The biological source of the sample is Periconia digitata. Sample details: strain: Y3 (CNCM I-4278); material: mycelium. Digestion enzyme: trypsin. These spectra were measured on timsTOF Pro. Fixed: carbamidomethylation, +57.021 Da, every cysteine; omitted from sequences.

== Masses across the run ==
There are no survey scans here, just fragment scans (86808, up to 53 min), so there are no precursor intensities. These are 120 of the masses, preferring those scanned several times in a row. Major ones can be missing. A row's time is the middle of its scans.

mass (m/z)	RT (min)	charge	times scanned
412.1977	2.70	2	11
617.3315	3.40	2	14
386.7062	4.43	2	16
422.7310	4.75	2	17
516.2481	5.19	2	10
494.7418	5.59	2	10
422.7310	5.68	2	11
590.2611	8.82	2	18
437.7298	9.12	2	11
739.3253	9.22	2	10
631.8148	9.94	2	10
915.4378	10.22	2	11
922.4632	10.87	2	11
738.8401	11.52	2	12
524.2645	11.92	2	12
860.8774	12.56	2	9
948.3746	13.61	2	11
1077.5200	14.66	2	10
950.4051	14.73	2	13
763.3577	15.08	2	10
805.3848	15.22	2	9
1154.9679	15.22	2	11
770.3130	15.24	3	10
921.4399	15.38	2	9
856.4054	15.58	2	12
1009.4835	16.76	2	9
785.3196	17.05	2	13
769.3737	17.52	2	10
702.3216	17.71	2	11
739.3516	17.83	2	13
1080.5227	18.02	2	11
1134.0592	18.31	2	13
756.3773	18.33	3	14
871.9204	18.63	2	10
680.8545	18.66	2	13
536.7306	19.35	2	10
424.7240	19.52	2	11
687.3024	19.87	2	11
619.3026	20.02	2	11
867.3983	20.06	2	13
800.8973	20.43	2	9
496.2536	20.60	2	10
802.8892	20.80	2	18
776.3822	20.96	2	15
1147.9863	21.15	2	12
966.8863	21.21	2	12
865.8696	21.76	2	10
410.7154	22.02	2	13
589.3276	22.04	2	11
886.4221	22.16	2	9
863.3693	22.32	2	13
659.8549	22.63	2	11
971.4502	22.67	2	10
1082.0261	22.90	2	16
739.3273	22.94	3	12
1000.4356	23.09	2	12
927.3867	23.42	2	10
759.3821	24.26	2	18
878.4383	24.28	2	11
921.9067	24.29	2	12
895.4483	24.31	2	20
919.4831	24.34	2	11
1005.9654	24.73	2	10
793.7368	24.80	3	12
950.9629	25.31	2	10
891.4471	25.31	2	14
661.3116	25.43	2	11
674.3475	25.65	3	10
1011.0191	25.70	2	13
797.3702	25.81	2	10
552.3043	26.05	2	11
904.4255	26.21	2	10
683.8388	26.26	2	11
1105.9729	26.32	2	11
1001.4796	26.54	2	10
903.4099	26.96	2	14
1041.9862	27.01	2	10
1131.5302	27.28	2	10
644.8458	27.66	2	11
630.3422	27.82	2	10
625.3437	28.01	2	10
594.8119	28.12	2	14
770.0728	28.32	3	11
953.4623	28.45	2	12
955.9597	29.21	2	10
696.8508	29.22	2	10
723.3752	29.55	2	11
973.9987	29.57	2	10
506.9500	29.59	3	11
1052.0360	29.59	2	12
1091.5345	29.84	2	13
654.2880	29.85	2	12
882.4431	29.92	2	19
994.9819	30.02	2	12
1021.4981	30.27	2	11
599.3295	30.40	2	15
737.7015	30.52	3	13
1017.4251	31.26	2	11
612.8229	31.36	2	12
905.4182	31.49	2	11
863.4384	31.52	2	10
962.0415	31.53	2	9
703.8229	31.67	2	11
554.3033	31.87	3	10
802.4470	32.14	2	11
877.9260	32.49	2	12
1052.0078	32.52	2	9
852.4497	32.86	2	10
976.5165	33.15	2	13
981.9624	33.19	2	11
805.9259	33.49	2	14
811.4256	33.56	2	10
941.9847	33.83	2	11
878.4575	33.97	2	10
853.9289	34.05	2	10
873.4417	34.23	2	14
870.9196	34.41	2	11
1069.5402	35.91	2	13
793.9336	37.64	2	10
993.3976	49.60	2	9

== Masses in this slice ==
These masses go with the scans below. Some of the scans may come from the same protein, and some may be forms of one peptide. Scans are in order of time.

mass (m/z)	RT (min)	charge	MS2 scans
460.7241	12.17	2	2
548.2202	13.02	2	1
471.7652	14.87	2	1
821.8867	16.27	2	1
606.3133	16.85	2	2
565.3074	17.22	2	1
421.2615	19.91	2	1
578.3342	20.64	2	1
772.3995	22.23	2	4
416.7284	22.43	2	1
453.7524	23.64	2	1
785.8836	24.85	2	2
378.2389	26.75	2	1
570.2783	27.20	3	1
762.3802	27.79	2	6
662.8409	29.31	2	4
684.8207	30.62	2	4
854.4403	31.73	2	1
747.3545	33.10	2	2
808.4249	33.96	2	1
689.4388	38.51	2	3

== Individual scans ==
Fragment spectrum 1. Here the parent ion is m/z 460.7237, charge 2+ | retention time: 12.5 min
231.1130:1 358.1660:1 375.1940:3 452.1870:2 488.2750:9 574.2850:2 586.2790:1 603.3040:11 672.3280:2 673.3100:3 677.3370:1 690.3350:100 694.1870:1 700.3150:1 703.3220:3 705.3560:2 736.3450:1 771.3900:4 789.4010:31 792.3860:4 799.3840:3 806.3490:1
Ions assigned:
y3: 375.1940
y4: 488.2750
y5: 603.3040
y6: 690.3350
y7: 789.4010
b2: 231.1130
y3-NH3: 358.1660
y5-NH3: 586.2790
y6-H2O: 672.3280
y6-NH3: 673.3100
y7-H2O: 771.3900
Putative peptide: MVSDIAER (prob. 0.99)
From: Vacuolar protein 8 (PDIGIT_LOCUS14429, A0A9W4US99)

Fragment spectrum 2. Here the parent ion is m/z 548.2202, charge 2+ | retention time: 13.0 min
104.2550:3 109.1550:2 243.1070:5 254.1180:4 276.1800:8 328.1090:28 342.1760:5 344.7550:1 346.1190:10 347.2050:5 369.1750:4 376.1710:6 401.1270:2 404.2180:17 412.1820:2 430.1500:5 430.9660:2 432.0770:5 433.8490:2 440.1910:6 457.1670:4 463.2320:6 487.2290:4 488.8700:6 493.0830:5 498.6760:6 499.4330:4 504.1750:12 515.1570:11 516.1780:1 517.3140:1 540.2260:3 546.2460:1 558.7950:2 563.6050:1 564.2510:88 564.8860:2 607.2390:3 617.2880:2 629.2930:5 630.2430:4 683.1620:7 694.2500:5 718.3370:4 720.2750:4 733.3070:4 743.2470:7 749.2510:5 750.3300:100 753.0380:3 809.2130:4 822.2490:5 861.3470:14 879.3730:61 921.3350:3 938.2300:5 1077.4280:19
Ions assigned:
y3: 347.2050
y4: 404.2180
y5: 564.2510
y6: 750.3300
y7: 879.3730
y7++: 440.1910
b3: 346.1190
b6: 749.2510
b8: 921.3350
y5-H2O: 546.2460
y6-NH3: 733.3070
b3-H2O: 328.1090
Putative peptide: DTEWCGATR (prob. 0.99)
From: Survival protein SurE-like phosphatase/nucleotidase domain-containing protein (PDIGIT_LOCUS2636, A0A9W4U5G1)

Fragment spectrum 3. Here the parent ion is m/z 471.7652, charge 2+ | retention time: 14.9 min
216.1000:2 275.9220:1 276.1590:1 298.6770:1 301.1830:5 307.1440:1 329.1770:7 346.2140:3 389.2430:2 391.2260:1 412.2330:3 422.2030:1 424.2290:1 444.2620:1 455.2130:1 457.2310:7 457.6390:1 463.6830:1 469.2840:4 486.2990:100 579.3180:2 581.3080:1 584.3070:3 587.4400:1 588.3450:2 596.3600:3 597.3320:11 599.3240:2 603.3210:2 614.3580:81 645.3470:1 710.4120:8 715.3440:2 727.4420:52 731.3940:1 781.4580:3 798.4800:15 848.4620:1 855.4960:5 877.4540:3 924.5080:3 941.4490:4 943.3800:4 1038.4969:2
Ions assigned:
y2: 276.1590
y3: 389.2430
y4: 486.2990
y5: 614.3580
y6: 727.4420
y7: 798.4800
y8: 855.4960
b3: 216.1000
b4: 329.1770
b5: 457.2310
y5-NH3: 597.3320
y5-H2O++: 298.6770
y6-NH3: 710.4120
y7-NH3: 781.4580
y7-NH3++: 391.2260
a4: 301.1830
Putative peptide: SGALQPLTR (prob. 0.99)
From: Vacuolar protein 8 (PDIGIT_LOCUS14429, A0A9W4US99)

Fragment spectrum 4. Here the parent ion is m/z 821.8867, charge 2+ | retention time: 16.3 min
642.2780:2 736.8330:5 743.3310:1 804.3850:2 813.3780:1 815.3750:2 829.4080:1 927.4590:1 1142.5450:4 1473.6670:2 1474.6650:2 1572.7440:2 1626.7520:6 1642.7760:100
Ions assigned:
y5: 642.2780
y6: 743.3310
y8: 927.4590
y10: 1142.5450
y13++: 736.8330
b8: 829.4080
p-NH3++: 813.3780
p: 1642.7760
Putative peptide: AVGCITNLATHEDNK (prob. 0.90)
From: Vacuolar protein 8 (PDIGIT_LOCUS14429, A0A9W4US99)

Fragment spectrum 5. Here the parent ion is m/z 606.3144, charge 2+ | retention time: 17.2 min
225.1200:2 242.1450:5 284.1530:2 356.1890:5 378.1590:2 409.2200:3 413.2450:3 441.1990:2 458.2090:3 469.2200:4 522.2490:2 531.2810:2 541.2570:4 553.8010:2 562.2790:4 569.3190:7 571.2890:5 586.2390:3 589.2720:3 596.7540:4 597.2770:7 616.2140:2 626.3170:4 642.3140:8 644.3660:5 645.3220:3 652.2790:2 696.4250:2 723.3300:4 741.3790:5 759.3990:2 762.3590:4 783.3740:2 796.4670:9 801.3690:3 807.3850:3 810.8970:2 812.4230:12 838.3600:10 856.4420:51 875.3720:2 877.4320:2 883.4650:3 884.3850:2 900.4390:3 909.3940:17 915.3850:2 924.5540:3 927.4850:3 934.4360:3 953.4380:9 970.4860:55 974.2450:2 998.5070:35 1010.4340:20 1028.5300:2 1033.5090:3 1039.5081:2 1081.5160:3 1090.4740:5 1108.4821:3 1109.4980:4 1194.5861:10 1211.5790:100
Ions assigned:
y4: 531.2810
y5: 644.3660
y6: 759.3990
y7: 856.4420
y8: 970.4860
b2: 242.1450
b3: 356.1890
y6-H2O: 741.3790
y9-NH3: 1081.5160
y9-NH3++: 541.2570
b2-NH3: 225.1200
Putative peptide: LQNPDIEVQR (prob. 0.99)
From: Vacuolar protein 8 (PDIGIT_LOCUS14429, A0A9W4US99)

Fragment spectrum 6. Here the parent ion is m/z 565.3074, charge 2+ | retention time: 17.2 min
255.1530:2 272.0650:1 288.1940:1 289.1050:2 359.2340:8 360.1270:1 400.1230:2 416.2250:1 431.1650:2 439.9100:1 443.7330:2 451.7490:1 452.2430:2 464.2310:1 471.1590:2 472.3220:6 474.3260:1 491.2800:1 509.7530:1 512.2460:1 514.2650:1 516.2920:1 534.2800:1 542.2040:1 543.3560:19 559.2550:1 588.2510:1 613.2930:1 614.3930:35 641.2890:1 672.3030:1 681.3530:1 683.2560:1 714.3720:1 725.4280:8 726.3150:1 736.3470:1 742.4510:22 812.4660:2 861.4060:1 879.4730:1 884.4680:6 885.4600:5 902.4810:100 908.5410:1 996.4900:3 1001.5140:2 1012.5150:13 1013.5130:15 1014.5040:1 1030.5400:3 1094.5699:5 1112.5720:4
Ions assigned:
y3: 359.2340
y4: 472.3220
y5: 543.3560
y6: 614.3930
y7: 742.4510
y8: 902.4810
y8++: 451.7490
y9: 1030.5400
y7-NH3: 725.4280
y8-NH3: 885.4600
y9-NH3: 1013.5130
int(CQAA): 431.1650
Putative peptide: VQCQAALALR (prob. 0.99)
From: Vacuolar protein 8 (PDIGIT_LOCUS14429, A0A9W4US99)

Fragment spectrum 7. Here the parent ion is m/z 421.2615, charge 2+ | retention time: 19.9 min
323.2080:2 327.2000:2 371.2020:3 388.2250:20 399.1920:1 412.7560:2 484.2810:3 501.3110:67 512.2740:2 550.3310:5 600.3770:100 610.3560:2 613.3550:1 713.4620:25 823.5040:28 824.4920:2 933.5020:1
Ions assigned:
y3: 388.2250
y4: 501.3110
y5: 600.3770
y6: 713.4620
y3-NH3: 371.2020
y4-NH3: 484.2810
b3-H2O: 323.2080
b5-H2O: 550.3310
p-NH3++: 412.7560
int(VLN): 327.2000
Putative peptide: QLVLNVR (prob. 0.99)
From: Vacuolar protein 8 (PDIGIT_LOCUS14429, A0A9W4US99)

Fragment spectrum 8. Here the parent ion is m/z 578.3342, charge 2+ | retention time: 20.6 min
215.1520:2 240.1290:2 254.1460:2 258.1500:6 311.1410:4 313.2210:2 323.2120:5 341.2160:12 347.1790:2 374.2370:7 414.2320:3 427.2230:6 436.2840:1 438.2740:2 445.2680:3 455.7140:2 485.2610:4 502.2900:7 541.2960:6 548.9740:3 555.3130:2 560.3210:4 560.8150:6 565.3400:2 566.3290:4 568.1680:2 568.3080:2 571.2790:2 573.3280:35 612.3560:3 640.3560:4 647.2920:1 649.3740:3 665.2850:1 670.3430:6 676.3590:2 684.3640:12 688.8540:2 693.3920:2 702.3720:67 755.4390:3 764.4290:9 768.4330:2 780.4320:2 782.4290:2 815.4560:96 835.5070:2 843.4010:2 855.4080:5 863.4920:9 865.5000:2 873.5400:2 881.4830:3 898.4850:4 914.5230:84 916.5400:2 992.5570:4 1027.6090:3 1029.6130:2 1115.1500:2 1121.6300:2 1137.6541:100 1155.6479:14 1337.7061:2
Ions assigned:
y3: 374.2370
y4: 445.2680
y5: 502.2900
y6: 573.3280
y7: 702.3720
y8: 815.4560
y9: 914.5230
y10: 1027.6090
b3: 341.2160
b8: 782.4290
y5-NH3: 485.2610
y7-H2O: 684.3640
b4-H2O: 436.2840
b7-H2O: 693.3920
b8-H2O: 764.4290
b9-H2O: 863.4920
a3: 313.2210
Putative peptide: QLVLEAGAVQK (prob. 0.99)
From: Vacuolar protein 8 (PDIGIT_LOCUS14429, A0A9W4US99)

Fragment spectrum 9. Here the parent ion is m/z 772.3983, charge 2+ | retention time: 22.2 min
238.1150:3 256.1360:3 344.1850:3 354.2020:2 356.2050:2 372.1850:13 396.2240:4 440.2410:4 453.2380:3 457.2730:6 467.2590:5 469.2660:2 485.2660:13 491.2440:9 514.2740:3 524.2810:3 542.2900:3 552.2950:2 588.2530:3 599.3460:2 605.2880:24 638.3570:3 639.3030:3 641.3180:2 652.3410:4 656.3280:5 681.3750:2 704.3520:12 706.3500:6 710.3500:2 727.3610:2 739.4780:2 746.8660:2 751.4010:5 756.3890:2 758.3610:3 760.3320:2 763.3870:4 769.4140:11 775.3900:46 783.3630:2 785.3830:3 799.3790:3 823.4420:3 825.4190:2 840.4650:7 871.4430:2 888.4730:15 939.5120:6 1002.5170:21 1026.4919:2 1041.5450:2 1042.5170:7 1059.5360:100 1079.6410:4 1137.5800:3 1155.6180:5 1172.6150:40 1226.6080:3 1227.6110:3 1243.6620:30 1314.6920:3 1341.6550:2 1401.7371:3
Ions assigned:
y4: 491.2440
y5: 605.2880
y6: 704.3520
y7: 775.3900
y8: 888.4730
y9: 1002.5170
y10: 1059.5360
y11: 1172.6150
y12: 1243.6620
y13: 1314.6920
y14: 1401.7371
b5: 372.1850
b6: 485.2660
b7: 542.2900
b8: 656.3280
b9: 769.4140
b11: 939.5120
y5-NH3: 588.2530
y7-NH3: 758.3610
y8-NH3: 871.4430
y10-NH3: 1042.5170
b6-H2O: 467.2590
b7-H2O: 524.2810
b8-NH3: 639.3030
b9-H2O: 751.4010
b13-NH3: 1137.5800
a6: 457.2730
p-H2O++: 763.3870
Putative peptide: AASAALGNLAVNTENK (prob. 0.99)
From: Vacuolar protein 8 (PDIGIT_LOCUS14429, A0A9W4US99)

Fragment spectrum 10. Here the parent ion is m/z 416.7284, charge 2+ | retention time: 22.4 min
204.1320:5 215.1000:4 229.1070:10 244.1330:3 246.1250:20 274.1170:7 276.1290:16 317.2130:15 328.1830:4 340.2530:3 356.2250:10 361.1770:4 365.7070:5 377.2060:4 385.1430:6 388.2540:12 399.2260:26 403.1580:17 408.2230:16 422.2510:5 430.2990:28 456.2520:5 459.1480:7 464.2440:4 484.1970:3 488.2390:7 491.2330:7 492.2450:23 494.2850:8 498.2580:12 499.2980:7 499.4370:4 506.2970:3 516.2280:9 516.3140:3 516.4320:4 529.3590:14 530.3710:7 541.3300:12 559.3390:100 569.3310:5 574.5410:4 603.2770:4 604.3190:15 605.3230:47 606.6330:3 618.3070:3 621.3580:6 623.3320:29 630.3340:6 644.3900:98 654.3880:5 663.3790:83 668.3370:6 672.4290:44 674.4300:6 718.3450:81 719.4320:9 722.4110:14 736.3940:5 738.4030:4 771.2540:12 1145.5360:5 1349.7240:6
Ions assigned:
y2: 204.1320
y3: 317.2130
y4: 430.2990
y5: 559.3390
y6: 672.4290
b2: 274.1170
b3: 403.1580
y5-H2O: 541.3300
b3-H2O: 385.1430
b6-H2O: 668.3370
a2: 246.1250
p-NH3++: 408.2230
Putative peptide: CLEILGK (prob. 0.90)
From: Vacuolar protein 8 (PDIGIT_LOCUS14429, A0A9W4US99)

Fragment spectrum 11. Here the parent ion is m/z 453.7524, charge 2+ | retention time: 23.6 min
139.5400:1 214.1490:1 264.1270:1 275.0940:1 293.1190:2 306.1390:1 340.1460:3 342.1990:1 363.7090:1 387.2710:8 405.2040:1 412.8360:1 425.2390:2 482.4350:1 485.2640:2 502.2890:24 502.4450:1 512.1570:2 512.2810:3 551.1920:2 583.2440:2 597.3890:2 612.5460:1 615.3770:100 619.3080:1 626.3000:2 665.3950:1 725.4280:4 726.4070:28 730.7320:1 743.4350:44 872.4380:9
Ions assigned:
y3: 387.2710
y4: 502.2890
y5: 615.3770
y6: 743.4350
y4-NH3: 485.2640
y6-H2O: 725.4280
y6-NH3: 726.4070
y6-NH3++: 363.7090
Putative peptide: YQLDIVR (prob. 0.99)
From: Vacuolar protein 8 (PDIGIT_LOCUS14429, A0A9W4US99)

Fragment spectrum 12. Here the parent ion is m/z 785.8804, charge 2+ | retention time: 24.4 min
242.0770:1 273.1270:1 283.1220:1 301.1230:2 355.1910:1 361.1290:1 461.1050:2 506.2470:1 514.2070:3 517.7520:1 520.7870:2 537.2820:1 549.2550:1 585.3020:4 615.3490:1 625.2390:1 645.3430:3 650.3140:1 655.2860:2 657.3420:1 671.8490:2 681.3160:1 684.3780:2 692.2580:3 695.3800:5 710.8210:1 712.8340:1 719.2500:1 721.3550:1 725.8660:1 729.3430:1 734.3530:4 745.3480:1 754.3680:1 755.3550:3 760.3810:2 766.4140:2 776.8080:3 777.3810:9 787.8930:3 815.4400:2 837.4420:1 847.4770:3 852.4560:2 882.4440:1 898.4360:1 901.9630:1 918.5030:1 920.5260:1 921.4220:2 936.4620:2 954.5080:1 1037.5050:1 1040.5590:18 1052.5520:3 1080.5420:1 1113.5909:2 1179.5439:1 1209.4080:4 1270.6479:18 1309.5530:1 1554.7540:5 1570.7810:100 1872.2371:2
Ions assigned:
y5: 645.3430
y7: 815.4400
y10: 1040.5590
y10++: 520.7870
y11++: 585.3020
y12: 1270.6479
b2-H2O: 283.1220
p-NH3++: 777.3810
Putative peptide: NWTEPAGGIHGYLR (prob. 0.65)
From: Vacuolar protein 8 (PDIGIT_LOCUS14429, A0A9W4US99), if the peptide is right

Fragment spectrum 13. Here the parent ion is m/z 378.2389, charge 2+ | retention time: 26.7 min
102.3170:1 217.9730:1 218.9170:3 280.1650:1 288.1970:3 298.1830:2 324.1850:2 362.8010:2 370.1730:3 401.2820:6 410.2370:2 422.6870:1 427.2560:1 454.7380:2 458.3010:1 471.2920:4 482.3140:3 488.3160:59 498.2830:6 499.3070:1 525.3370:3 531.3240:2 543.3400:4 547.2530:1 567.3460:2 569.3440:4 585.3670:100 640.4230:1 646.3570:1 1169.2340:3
Ions assigned:
y3: 401.2820
y4: 488.3160
y5: 585.3670
y4-NH3: 471.2920
Putative peptide: GLPSLLR (prob. 0.50)
From: Vacuolar protein 8 (PDIGIT_LOCUS14429, A0A9W4US99), if the peptide is right

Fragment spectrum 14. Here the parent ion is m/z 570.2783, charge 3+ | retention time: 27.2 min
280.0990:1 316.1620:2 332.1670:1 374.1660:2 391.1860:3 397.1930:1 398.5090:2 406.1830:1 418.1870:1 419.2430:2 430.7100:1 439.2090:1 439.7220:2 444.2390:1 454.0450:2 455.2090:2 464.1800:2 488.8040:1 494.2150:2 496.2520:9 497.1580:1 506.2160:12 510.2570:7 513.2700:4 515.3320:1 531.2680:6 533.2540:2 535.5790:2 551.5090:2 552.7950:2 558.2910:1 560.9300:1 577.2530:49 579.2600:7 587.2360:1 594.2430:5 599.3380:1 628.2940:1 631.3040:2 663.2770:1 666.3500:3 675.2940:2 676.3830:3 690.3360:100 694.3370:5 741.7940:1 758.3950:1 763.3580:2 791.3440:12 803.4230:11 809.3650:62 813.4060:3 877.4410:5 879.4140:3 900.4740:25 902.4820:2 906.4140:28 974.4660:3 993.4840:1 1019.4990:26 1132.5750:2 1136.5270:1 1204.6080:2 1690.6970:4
Ions assigned:
y3: 391.1860
y4: 506.2160
y5: 577.2530
y6: 690.3360
y7: 803.4230
y8: 900.4740
b4: 418.1870
b5: 531.2680
b6: 694.3370
b7: 809.3650
b8: 906.4140
b9: 1019.4990
b9++: 510.2570
b10: 1132.5750
y3-NH3: 374.1660
b5-H2O: 513.2700
b7-H2O: 791.3440
b10-NH3++: 558.2910
int(KDSI): 444.2390
Putative peptide: SKDSIYDPILADSER (prob. 0.99)
From: Vacuolar protein 8 (PDIGIT_LOCUS14429, A0A9W4US99)

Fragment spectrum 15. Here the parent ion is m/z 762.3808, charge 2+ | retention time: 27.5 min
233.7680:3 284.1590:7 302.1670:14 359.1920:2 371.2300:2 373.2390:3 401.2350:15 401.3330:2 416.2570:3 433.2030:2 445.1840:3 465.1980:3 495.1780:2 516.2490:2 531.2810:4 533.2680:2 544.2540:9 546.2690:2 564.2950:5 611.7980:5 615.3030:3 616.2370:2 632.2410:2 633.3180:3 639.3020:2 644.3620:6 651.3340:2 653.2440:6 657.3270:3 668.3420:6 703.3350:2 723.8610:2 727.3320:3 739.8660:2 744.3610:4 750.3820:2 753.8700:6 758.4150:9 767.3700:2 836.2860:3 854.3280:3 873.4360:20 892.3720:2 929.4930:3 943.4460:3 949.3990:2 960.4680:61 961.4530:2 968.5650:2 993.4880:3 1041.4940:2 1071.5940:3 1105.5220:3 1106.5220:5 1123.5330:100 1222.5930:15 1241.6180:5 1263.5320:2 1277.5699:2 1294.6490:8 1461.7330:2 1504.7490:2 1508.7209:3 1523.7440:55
Ions assigned:
y3: 416.2570
y4: 531.2810
y5: 644.3620
y6: 758.4150
y7: 873.4360
y8: 960.4680
y9: 1123.5330
y10: 1222.5930
y10++: 611.7980
y11++: 668.3420
b3: 302.1670
b4: 401.2350
b5: 564.2950
b6: 651.3340
b9: 993.4880
y8-NH3: 943.4460
y9-H2O: 1105.5220
y9-NH3: 1106.5220
b3-H2O: 284.1590
b6-H2O: 633.3180
a4: 373.2390
p-NH3++: 753.8700
p: 1523.7440
Putative peptide: STLVYSDNIDLQR (prob. 0.99)
From: Vacuolar protein 8 (PDIGIT_LOCUS14429, A0A9W4US99)

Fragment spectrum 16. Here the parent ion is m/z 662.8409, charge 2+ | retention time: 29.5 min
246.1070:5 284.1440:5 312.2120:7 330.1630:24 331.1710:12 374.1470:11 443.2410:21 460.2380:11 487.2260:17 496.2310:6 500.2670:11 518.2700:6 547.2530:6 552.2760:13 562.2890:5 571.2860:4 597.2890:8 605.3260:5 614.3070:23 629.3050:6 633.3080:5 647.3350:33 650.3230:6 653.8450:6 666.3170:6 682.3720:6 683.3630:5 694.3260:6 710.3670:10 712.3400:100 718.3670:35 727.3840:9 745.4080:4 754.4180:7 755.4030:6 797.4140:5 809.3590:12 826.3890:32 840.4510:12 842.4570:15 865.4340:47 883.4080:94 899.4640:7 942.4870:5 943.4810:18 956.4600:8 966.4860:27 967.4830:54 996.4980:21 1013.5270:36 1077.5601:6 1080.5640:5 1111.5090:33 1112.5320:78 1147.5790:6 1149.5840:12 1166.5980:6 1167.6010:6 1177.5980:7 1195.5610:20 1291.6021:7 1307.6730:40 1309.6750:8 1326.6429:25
Ions assigned:
y5: 647.3350
y6: 718.3670
y7: 865.4340
y8: 966.4860
y10: 1166.5980
b3: 246.1070
b5: 460.2380
y10-NH3: 1149.5840
y10 M+1: 1167.6010
Putative peptide: SASLTFAEITER (prob. 0.85)
From: Vacuolar protein 8 (PDIGIT_LOCUS14429, A0A9W4US99)

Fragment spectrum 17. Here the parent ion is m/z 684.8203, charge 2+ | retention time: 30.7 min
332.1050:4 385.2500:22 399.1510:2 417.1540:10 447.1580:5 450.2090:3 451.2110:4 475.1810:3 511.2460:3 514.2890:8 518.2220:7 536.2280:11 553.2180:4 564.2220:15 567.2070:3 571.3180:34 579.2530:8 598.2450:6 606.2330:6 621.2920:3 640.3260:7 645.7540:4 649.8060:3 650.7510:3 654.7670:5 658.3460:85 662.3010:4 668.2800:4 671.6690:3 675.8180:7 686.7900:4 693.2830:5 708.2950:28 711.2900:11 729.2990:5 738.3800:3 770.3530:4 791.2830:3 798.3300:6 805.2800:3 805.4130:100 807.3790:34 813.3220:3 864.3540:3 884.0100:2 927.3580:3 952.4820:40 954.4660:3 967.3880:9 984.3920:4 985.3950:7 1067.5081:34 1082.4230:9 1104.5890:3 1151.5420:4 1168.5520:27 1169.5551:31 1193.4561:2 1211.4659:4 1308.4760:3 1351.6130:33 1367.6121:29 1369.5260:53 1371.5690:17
Ions assigned:
y3: 385.2500
y4: 514.2890
y5: 571.3180
y6: 658.3460
y7: 805.4130
y8: 952.4820
y9: 1067.5081
y10: 1168.5520
b4: 417.1540
b5: 564.2220
b6: 711.2900
b7: 798.3300
b9: 984.3920
y6-H2O: 640.3260
y10-NH3: 1151.5420
b4-H2O: 399.1510
b6-H2O: 693.2830
a5: 536.2280
p-H2O++: 675.8180
y10 M+1: 1169.5551
Putative peptide: AETDFFSGEPLR (prob. 0.99)
From: Vacuolar protein 8 (PDIGIT_LOCUS14429, A0A9W4US99)

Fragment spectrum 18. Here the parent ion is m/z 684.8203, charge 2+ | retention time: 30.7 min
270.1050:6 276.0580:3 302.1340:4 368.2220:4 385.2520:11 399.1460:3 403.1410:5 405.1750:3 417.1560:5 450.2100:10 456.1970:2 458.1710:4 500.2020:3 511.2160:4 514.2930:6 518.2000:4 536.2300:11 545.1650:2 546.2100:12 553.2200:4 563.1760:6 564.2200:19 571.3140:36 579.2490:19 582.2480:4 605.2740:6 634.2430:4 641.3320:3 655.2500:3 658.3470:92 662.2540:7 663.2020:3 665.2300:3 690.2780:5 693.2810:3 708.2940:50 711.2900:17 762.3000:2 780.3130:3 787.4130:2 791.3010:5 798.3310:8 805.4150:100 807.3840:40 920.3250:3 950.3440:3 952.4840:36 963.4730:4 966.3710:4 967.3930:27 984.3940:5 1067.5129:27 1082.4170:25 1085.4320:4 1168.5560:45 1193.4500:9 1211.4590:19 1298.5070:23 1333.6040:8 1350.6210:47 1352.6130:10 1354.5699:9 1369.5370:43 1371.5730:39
Same precursor as scan 17 and at about the same time. Recurring here: scan 17's y3, y4, y5, y6, y7, y8, y9 and y10.
Ions assigned:
y3: 385.2520
y4: 514.2930
y5: 571.3140
y6: 658.3470
y7: 805.4150
y8: 952.4840
y9: 1067.5129
y10: 1168.5560
b3: 302.1340
b4: 417.1560
b5: 564.2200
b6: 711.2900
b7: 798.3310
b9: 984.3940
y3-NH3: 368.2220
y6-NH3: 641.3320
y7-H2O: 787.4130
b4-H2O: 399.1460
b5-H2O: 546.2100
b6-H2O: 693.2810
b7-H2O: 780.3130
b9-H2O: 966.3710
a5: 536.2300
int(TDFF): 511.2160
Putative peptide: AETDFFSGEPLR (prob. 0.99)
From: Vacuolar protein 8 (PDIGIT_LOCUS14429, A0A9W4US99)

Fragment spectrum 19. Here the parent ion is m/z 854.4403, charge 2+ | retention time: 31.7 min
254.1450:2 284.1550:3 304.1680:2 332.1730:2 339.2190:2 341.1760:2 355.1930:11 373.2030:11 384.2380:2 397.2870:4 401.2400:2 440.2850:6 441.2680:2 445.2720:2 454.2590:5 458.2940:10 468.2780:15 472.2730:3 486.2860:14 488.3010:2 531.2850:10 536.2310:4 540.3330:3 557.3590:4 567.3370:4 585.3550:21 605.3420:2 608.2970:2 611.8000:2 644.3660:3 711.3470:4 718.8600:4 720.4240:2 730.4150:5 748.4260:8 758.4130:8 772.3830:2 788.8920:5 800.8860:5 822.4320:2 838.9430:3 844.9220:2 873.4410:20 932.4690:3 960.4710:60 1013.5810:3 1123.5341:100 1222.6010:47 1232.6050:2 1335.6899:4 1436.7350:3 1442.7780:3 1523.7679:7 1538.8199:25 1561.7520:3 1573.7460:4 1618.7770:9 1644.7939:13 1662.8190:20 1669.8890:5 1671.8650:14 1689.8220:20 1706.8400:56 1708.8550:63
Against scan 15, this peptide measures about 184.12 Da heavier. Shared peaks include scan 15's y4, y5, y6, y7, y8, y9, y10 and y10++. Moved by the same mass: scan 15's b3 to 486.2860 (b5 here), b4 to 585.3550 (b6 here), b5 to 748.4260 (b7 here).
Ions assigned:
y4: 531.2850
y5: 644.3660
y6: 758.4130
y7: 873.4410
y8: 960.4710
y9: 1123.5341
y10: 1222.6010
y10++: 611.8000
y11: 1335.6899
y12: 1436.7350
y12++: 718.8600
y13: 1523.7679
b4: 373.2030
b5: 486.2860
b6: 585.3550
b7: 748.4260
b3-H2O: 254.1450
b4-H2O: 355.1930
b5-H2O: 468.2780
b7-H2O: 730.4150
b9-H2O: 932.4690
a5: 458.2940
a7: 720.4240
int(STLV): 401.2400
Putative peptide: ALSTLVYSDNIDLQR (prob. 0.99)
From: Vacuolar protein 8 (PDIGIT_LOCUS14429, A0A9W4US99)

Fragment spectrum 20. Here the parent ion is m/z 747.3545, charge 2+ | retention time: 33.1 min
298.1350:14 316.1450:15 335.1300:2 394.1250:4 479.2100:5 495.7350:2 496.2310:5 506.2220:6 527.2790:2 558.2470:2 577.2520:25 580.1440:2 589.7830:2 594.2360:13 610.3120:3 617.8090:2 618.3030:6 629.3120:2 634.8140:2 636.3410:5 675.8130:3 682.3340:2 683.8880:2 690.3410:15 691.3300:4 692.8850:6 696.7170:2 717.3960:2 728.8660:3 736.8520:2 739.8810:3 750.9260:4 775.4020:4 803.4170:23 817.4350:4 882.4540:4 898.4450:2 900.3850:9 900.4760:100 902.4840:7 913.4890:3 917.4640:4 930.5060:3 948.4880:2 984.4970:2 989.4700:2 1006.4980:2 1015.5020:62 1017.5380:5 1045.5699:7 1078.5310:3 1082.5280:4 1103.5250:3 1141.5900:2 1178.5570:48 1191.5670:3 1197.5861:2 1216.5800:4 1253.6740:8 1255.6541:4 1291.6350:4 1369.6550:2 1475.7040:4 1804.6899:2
Against scan 14, this peptide measures about 215.12 Da lighter. Shared peaks include scan 14's y4, y5, y6, y7 and y8. Shifted by that mass: scan 14's b5 to 316.1450 (b3 here), b6 to 479.2100 (b4 here), b7 to 594.2360 (b5 here), b10 to 917.4640 (b8 here).
Ions assigned:
y4: 506.2220
y5: 577.2520
y6: 690.3410
y7: 803.4170
y8: 900.4760
y9: 1015.5020
y10: 1178.5570
y10++: 589.7830
y11: 1291.6350
b3: 316.1450
b4: 479.2100
b5: 594.2360
b8: 917.4640
b10: 1103.5250
y8-H2O: 882.4540
b3-H2O: 298.1350
Putative peptide: DSIYDPILADSER (prob. 0.99)
From: Vacuolar protein 8 (PDIGIT_LOCUS14429, A0A9W4US99)

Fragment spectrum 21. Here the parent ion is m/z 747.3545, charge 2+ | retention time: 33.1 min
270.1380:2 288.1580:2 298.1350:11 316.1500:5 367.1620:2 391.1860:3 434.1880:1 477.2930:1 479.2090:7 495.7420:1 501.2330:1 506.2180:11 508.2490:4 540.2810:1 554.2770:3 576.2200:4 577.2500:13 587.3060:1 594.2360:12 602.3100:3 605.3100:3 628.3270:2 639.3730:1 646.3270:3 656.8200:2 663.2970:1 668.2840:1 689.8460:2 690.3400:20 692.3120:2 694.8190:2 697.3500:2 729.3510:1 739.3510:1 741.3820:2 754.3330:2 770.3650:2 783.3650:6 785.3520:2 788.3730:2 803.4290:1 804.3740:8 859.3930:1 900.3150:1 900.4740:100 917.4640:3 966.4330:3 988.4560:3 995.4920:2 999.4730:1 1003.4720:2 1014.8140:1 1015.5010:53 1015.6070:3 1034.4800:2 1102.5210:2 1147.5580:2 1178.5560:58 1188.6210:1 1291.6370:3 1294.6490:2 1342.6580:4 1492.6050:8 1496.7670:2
Same precursor as scan 20 and at about the same time. Shared peaks include scan 20's y4, y5, y6, y7, y8, y9, y10 and y11.
Ions assigned:
y3: 391.1860
y4: 506.2180
y5: 577.2500
y6: 690.3400
y7: 803.4290
y8: 900.4740
y9: 1015.5010
y9++: 508.2490
y10: 1178.5560
y11: 1291.6370
y11++: 646.3270
y12++: 689.8460
b3: 316.1500
b4: 479.2090
b5: 594.2360
b7: 804.3740
b8: 917.4640
b3-H2O: 298.1350
b5-H2O: 576.2200
a3: 288.1580
Putative peptide: DSIYDPILADSER (prob. 0.99)
From: Vacuolar protein 8 (PDIGIT_LOCUS14429, A0A9W4US99)

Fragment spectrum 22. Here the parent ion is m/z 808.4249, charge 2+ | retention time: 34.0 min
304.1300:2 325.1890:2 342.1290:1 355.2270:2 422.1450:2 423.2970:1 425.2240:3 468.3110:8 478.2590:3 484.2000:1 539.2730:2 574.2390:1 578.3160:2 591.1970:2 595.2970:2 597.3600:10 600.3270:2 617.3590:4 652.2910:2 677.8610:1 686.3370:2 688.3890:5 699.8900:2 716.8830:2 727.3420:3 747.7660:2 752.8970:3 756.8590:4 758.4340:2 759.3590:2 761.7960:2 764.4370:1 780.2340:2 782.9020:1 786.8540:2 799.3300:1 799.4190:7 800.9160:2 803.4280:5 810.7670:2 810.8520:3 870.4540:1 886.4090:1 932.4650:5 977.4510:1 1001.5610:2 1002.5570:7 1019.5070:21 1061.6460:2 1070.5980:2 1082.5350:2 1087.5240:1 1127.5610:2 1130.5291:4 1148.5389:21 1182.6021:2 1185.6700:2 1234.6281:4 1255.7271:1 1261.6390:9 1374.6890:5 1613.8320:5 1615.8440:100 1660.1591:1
Ions assigned:
y5: 617.3590
y6: 688.3890
y7: 803.4280
y8: 932.4650
y9: 1019.5070
y10: 1148.5389
y11: 1261.6390
y12: 1374.6890
b3: 355.2270
b4: 468.3110
b5: 597.3600
y5-NH3: 600.3270
y10-H2O: 1130.5291
b11-NH3: 1182.6021
p-H2O++: 799.4190
p: 1615.8440
Putative peptide: LQLLESEDASLLER (prob. 0.99)
From: Vacuolar protein 8 (PDIGIT_LOCUS14429, A0A9W4US99)

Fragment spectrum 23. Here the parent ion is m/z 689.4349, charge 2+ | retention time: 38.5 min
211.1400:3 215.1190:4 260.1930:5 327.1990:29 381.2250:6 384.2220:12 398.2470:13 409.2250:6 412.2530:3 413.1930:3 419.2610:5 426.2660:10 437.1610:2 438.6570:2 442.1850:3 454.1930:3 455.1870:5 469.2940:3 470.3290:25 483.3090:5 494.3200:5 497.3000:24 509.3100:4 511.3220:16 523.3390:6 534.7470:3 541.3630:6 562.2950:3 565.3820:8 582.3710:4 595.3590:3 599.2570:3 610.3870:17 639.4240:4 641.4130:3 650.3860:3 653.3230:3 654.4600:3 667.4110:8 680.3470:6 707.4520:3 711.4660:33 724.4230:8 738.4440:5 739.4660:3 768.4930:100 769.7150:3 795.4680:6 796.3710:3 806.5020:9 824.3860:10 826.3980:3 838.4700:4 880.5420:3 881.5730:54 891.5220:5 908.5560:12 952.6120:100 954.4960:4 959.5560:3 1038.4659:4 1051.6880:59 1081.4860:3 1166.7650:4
Ions assigned:
y2: 260.1930
y4: 470.3290
y5: 541.3630
y6: 654.4600
y7: 711.4660
y8: 768.4930
y9: 881.5730
y10: 952.6120
y11: 1051.6880
b3: 327.1990
b4: 426.2660
b5: 497.3000
b6: 610.3870
b7: 667.4110
b8: 724.4230
b10: 908.5560
b7-NH3: 650.3860
b10-NH3: 891.5220
int(PL): 211.1400
Putative peptide: VNIVALGGLAPLIK (prob. 0.99)
From: Vacuolar protein 8 (PDIGIT_LOCUS14429, A0A9W4US99)

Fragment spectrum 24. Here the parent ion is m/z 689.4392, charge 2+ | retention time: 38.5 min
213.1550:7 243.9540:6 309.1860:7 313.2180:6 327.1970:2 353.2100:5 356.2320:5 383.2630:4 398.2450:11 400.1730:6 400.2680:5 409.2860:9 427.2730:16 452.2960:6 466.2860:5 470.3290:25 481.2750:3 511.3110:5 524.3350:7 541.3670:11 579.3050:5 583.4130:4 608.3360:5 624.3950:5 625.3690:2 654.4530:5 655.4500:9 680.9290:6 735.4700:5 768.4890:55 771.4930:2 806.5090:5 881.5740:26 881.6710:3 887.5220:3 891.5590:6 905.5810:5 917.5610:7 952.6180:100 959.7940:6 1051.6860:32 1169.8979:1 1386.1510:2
The same precursor as scan 23 and at about the same time. Recurring here: scan 23's b3, y4, y5, y6, y8, y9, y10 and y11.
Ions assigned:
y4: 470.3290
y5: 541.3670
y6: 654.4530
y7++: 356.2320
y8: 768.4890
y9: 881.5740
y10: 952.6180
y11: 1051.6860
b3: 327.1970
y5-NH3: 524.3350
b3-H2O: 309.1860
p-NH3++: 680.9290
Putative peptide: VNIVALGGLAPLIK (prob. 0.99)
From: Vacuolar protein 8 (PDIGIT_LOCUS14429, A0A9W4US99)

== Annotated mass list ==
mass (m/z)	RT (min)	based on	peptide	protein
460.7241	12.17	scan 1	MVSDIAER	Vacuolar protein 8 (A0A9W4US99)
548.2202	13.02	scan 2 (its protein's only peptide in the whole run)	DTEWCGATR	Survival protein SurE-like phosphatase/nucleotidase domain-containing protein (A0A9W4U5G1) (rests on one peptide)
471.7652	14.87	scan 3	SGALQPLTR	Vacuolar protein 8 (A0A9W4US99)
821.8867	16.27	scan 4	AVGCITNLATHEDNK	Vacuolar protein 8 (A0A9W4US99)
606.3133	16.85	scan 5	LQNPDIEVQR	Vacuolar protein 8 (A0A9W4US99)
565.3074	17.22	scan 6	VQCQAALALR	Vacuolar protein 8 (A0A9W4US99)
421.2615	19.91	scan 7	QLVLNVR	Vacuolar protein 8 (A0A9W4US99)
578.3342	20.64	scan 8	QLVLEAGAVQK	Vacuolar protein 8 (A0A9W4US99)
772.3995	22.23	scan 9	AASAALGNLAVNTENK	Vacuolar protein 8 (A0A9W4US99)
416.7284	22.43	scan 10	CLEILGK	Vacuolar protein 8 (A0A9W4US99)
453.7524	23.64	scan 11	YQLDIVR	Vacuolar protein 8 (A0A9W4US99)
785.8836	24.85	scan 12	NWTEPAGGIHGYLR (uncertain)	Vacuolar protein 8 (A0A9W4US99), if the peptide is right
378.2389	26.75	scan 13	GLPSLLR (uncertain)	Vacuolar protein 8 (A0A9W4US99), if the peptide is right
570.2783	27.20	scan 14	SKDSIYDPILADSER	Vacuolar protein 8 (A0A9W4US99)
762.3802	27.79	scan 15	STLVYSDNIDLQR	Vacuolar protein 8 (A0A9W4US99)
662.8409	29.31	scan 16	SASLTFAEITER	Vacuolar protein 8 (A0A9W4US99)
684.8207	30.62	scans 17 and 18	AETDFFSGEPLR	Vacuolar protein 8 (A0A9W4US99)
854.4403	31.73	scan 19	ALSTLVYSDNIDLQR	Vacuolar protein 8 (A0A9W4US99)
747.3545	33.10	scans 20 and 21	DSIYDPILADSER	Vacuolar protein 8 (A0A9W4US99)
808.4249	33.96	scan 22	LQLLESEDASLLER	Vacuolar protein 8 (A0A9W4US99)
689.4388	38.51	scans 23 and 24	VNIVALGGLAPLIK	Vacuolar protein 8 (A0A9W4US99)

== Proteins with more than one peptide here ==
- Scans 1, 3, 4, 5, 6, 7, 8, 9, 10, 11, 14, 15, 16, 17, 18, 19, 20, 21, 22, 23 and 24: 18 peptides of Vacuolar protein 8 (PDIGIT_LOCUS14429, A0A9W4US99). These scans cover residues 19-33, 47-85, 102-141, 154-168, 174-182, 275-284, 292-298, 378-388, 391-397, 497-510, 520-527 and 550-556 of its 564 residues. Scans 12 and 13 may belong here too.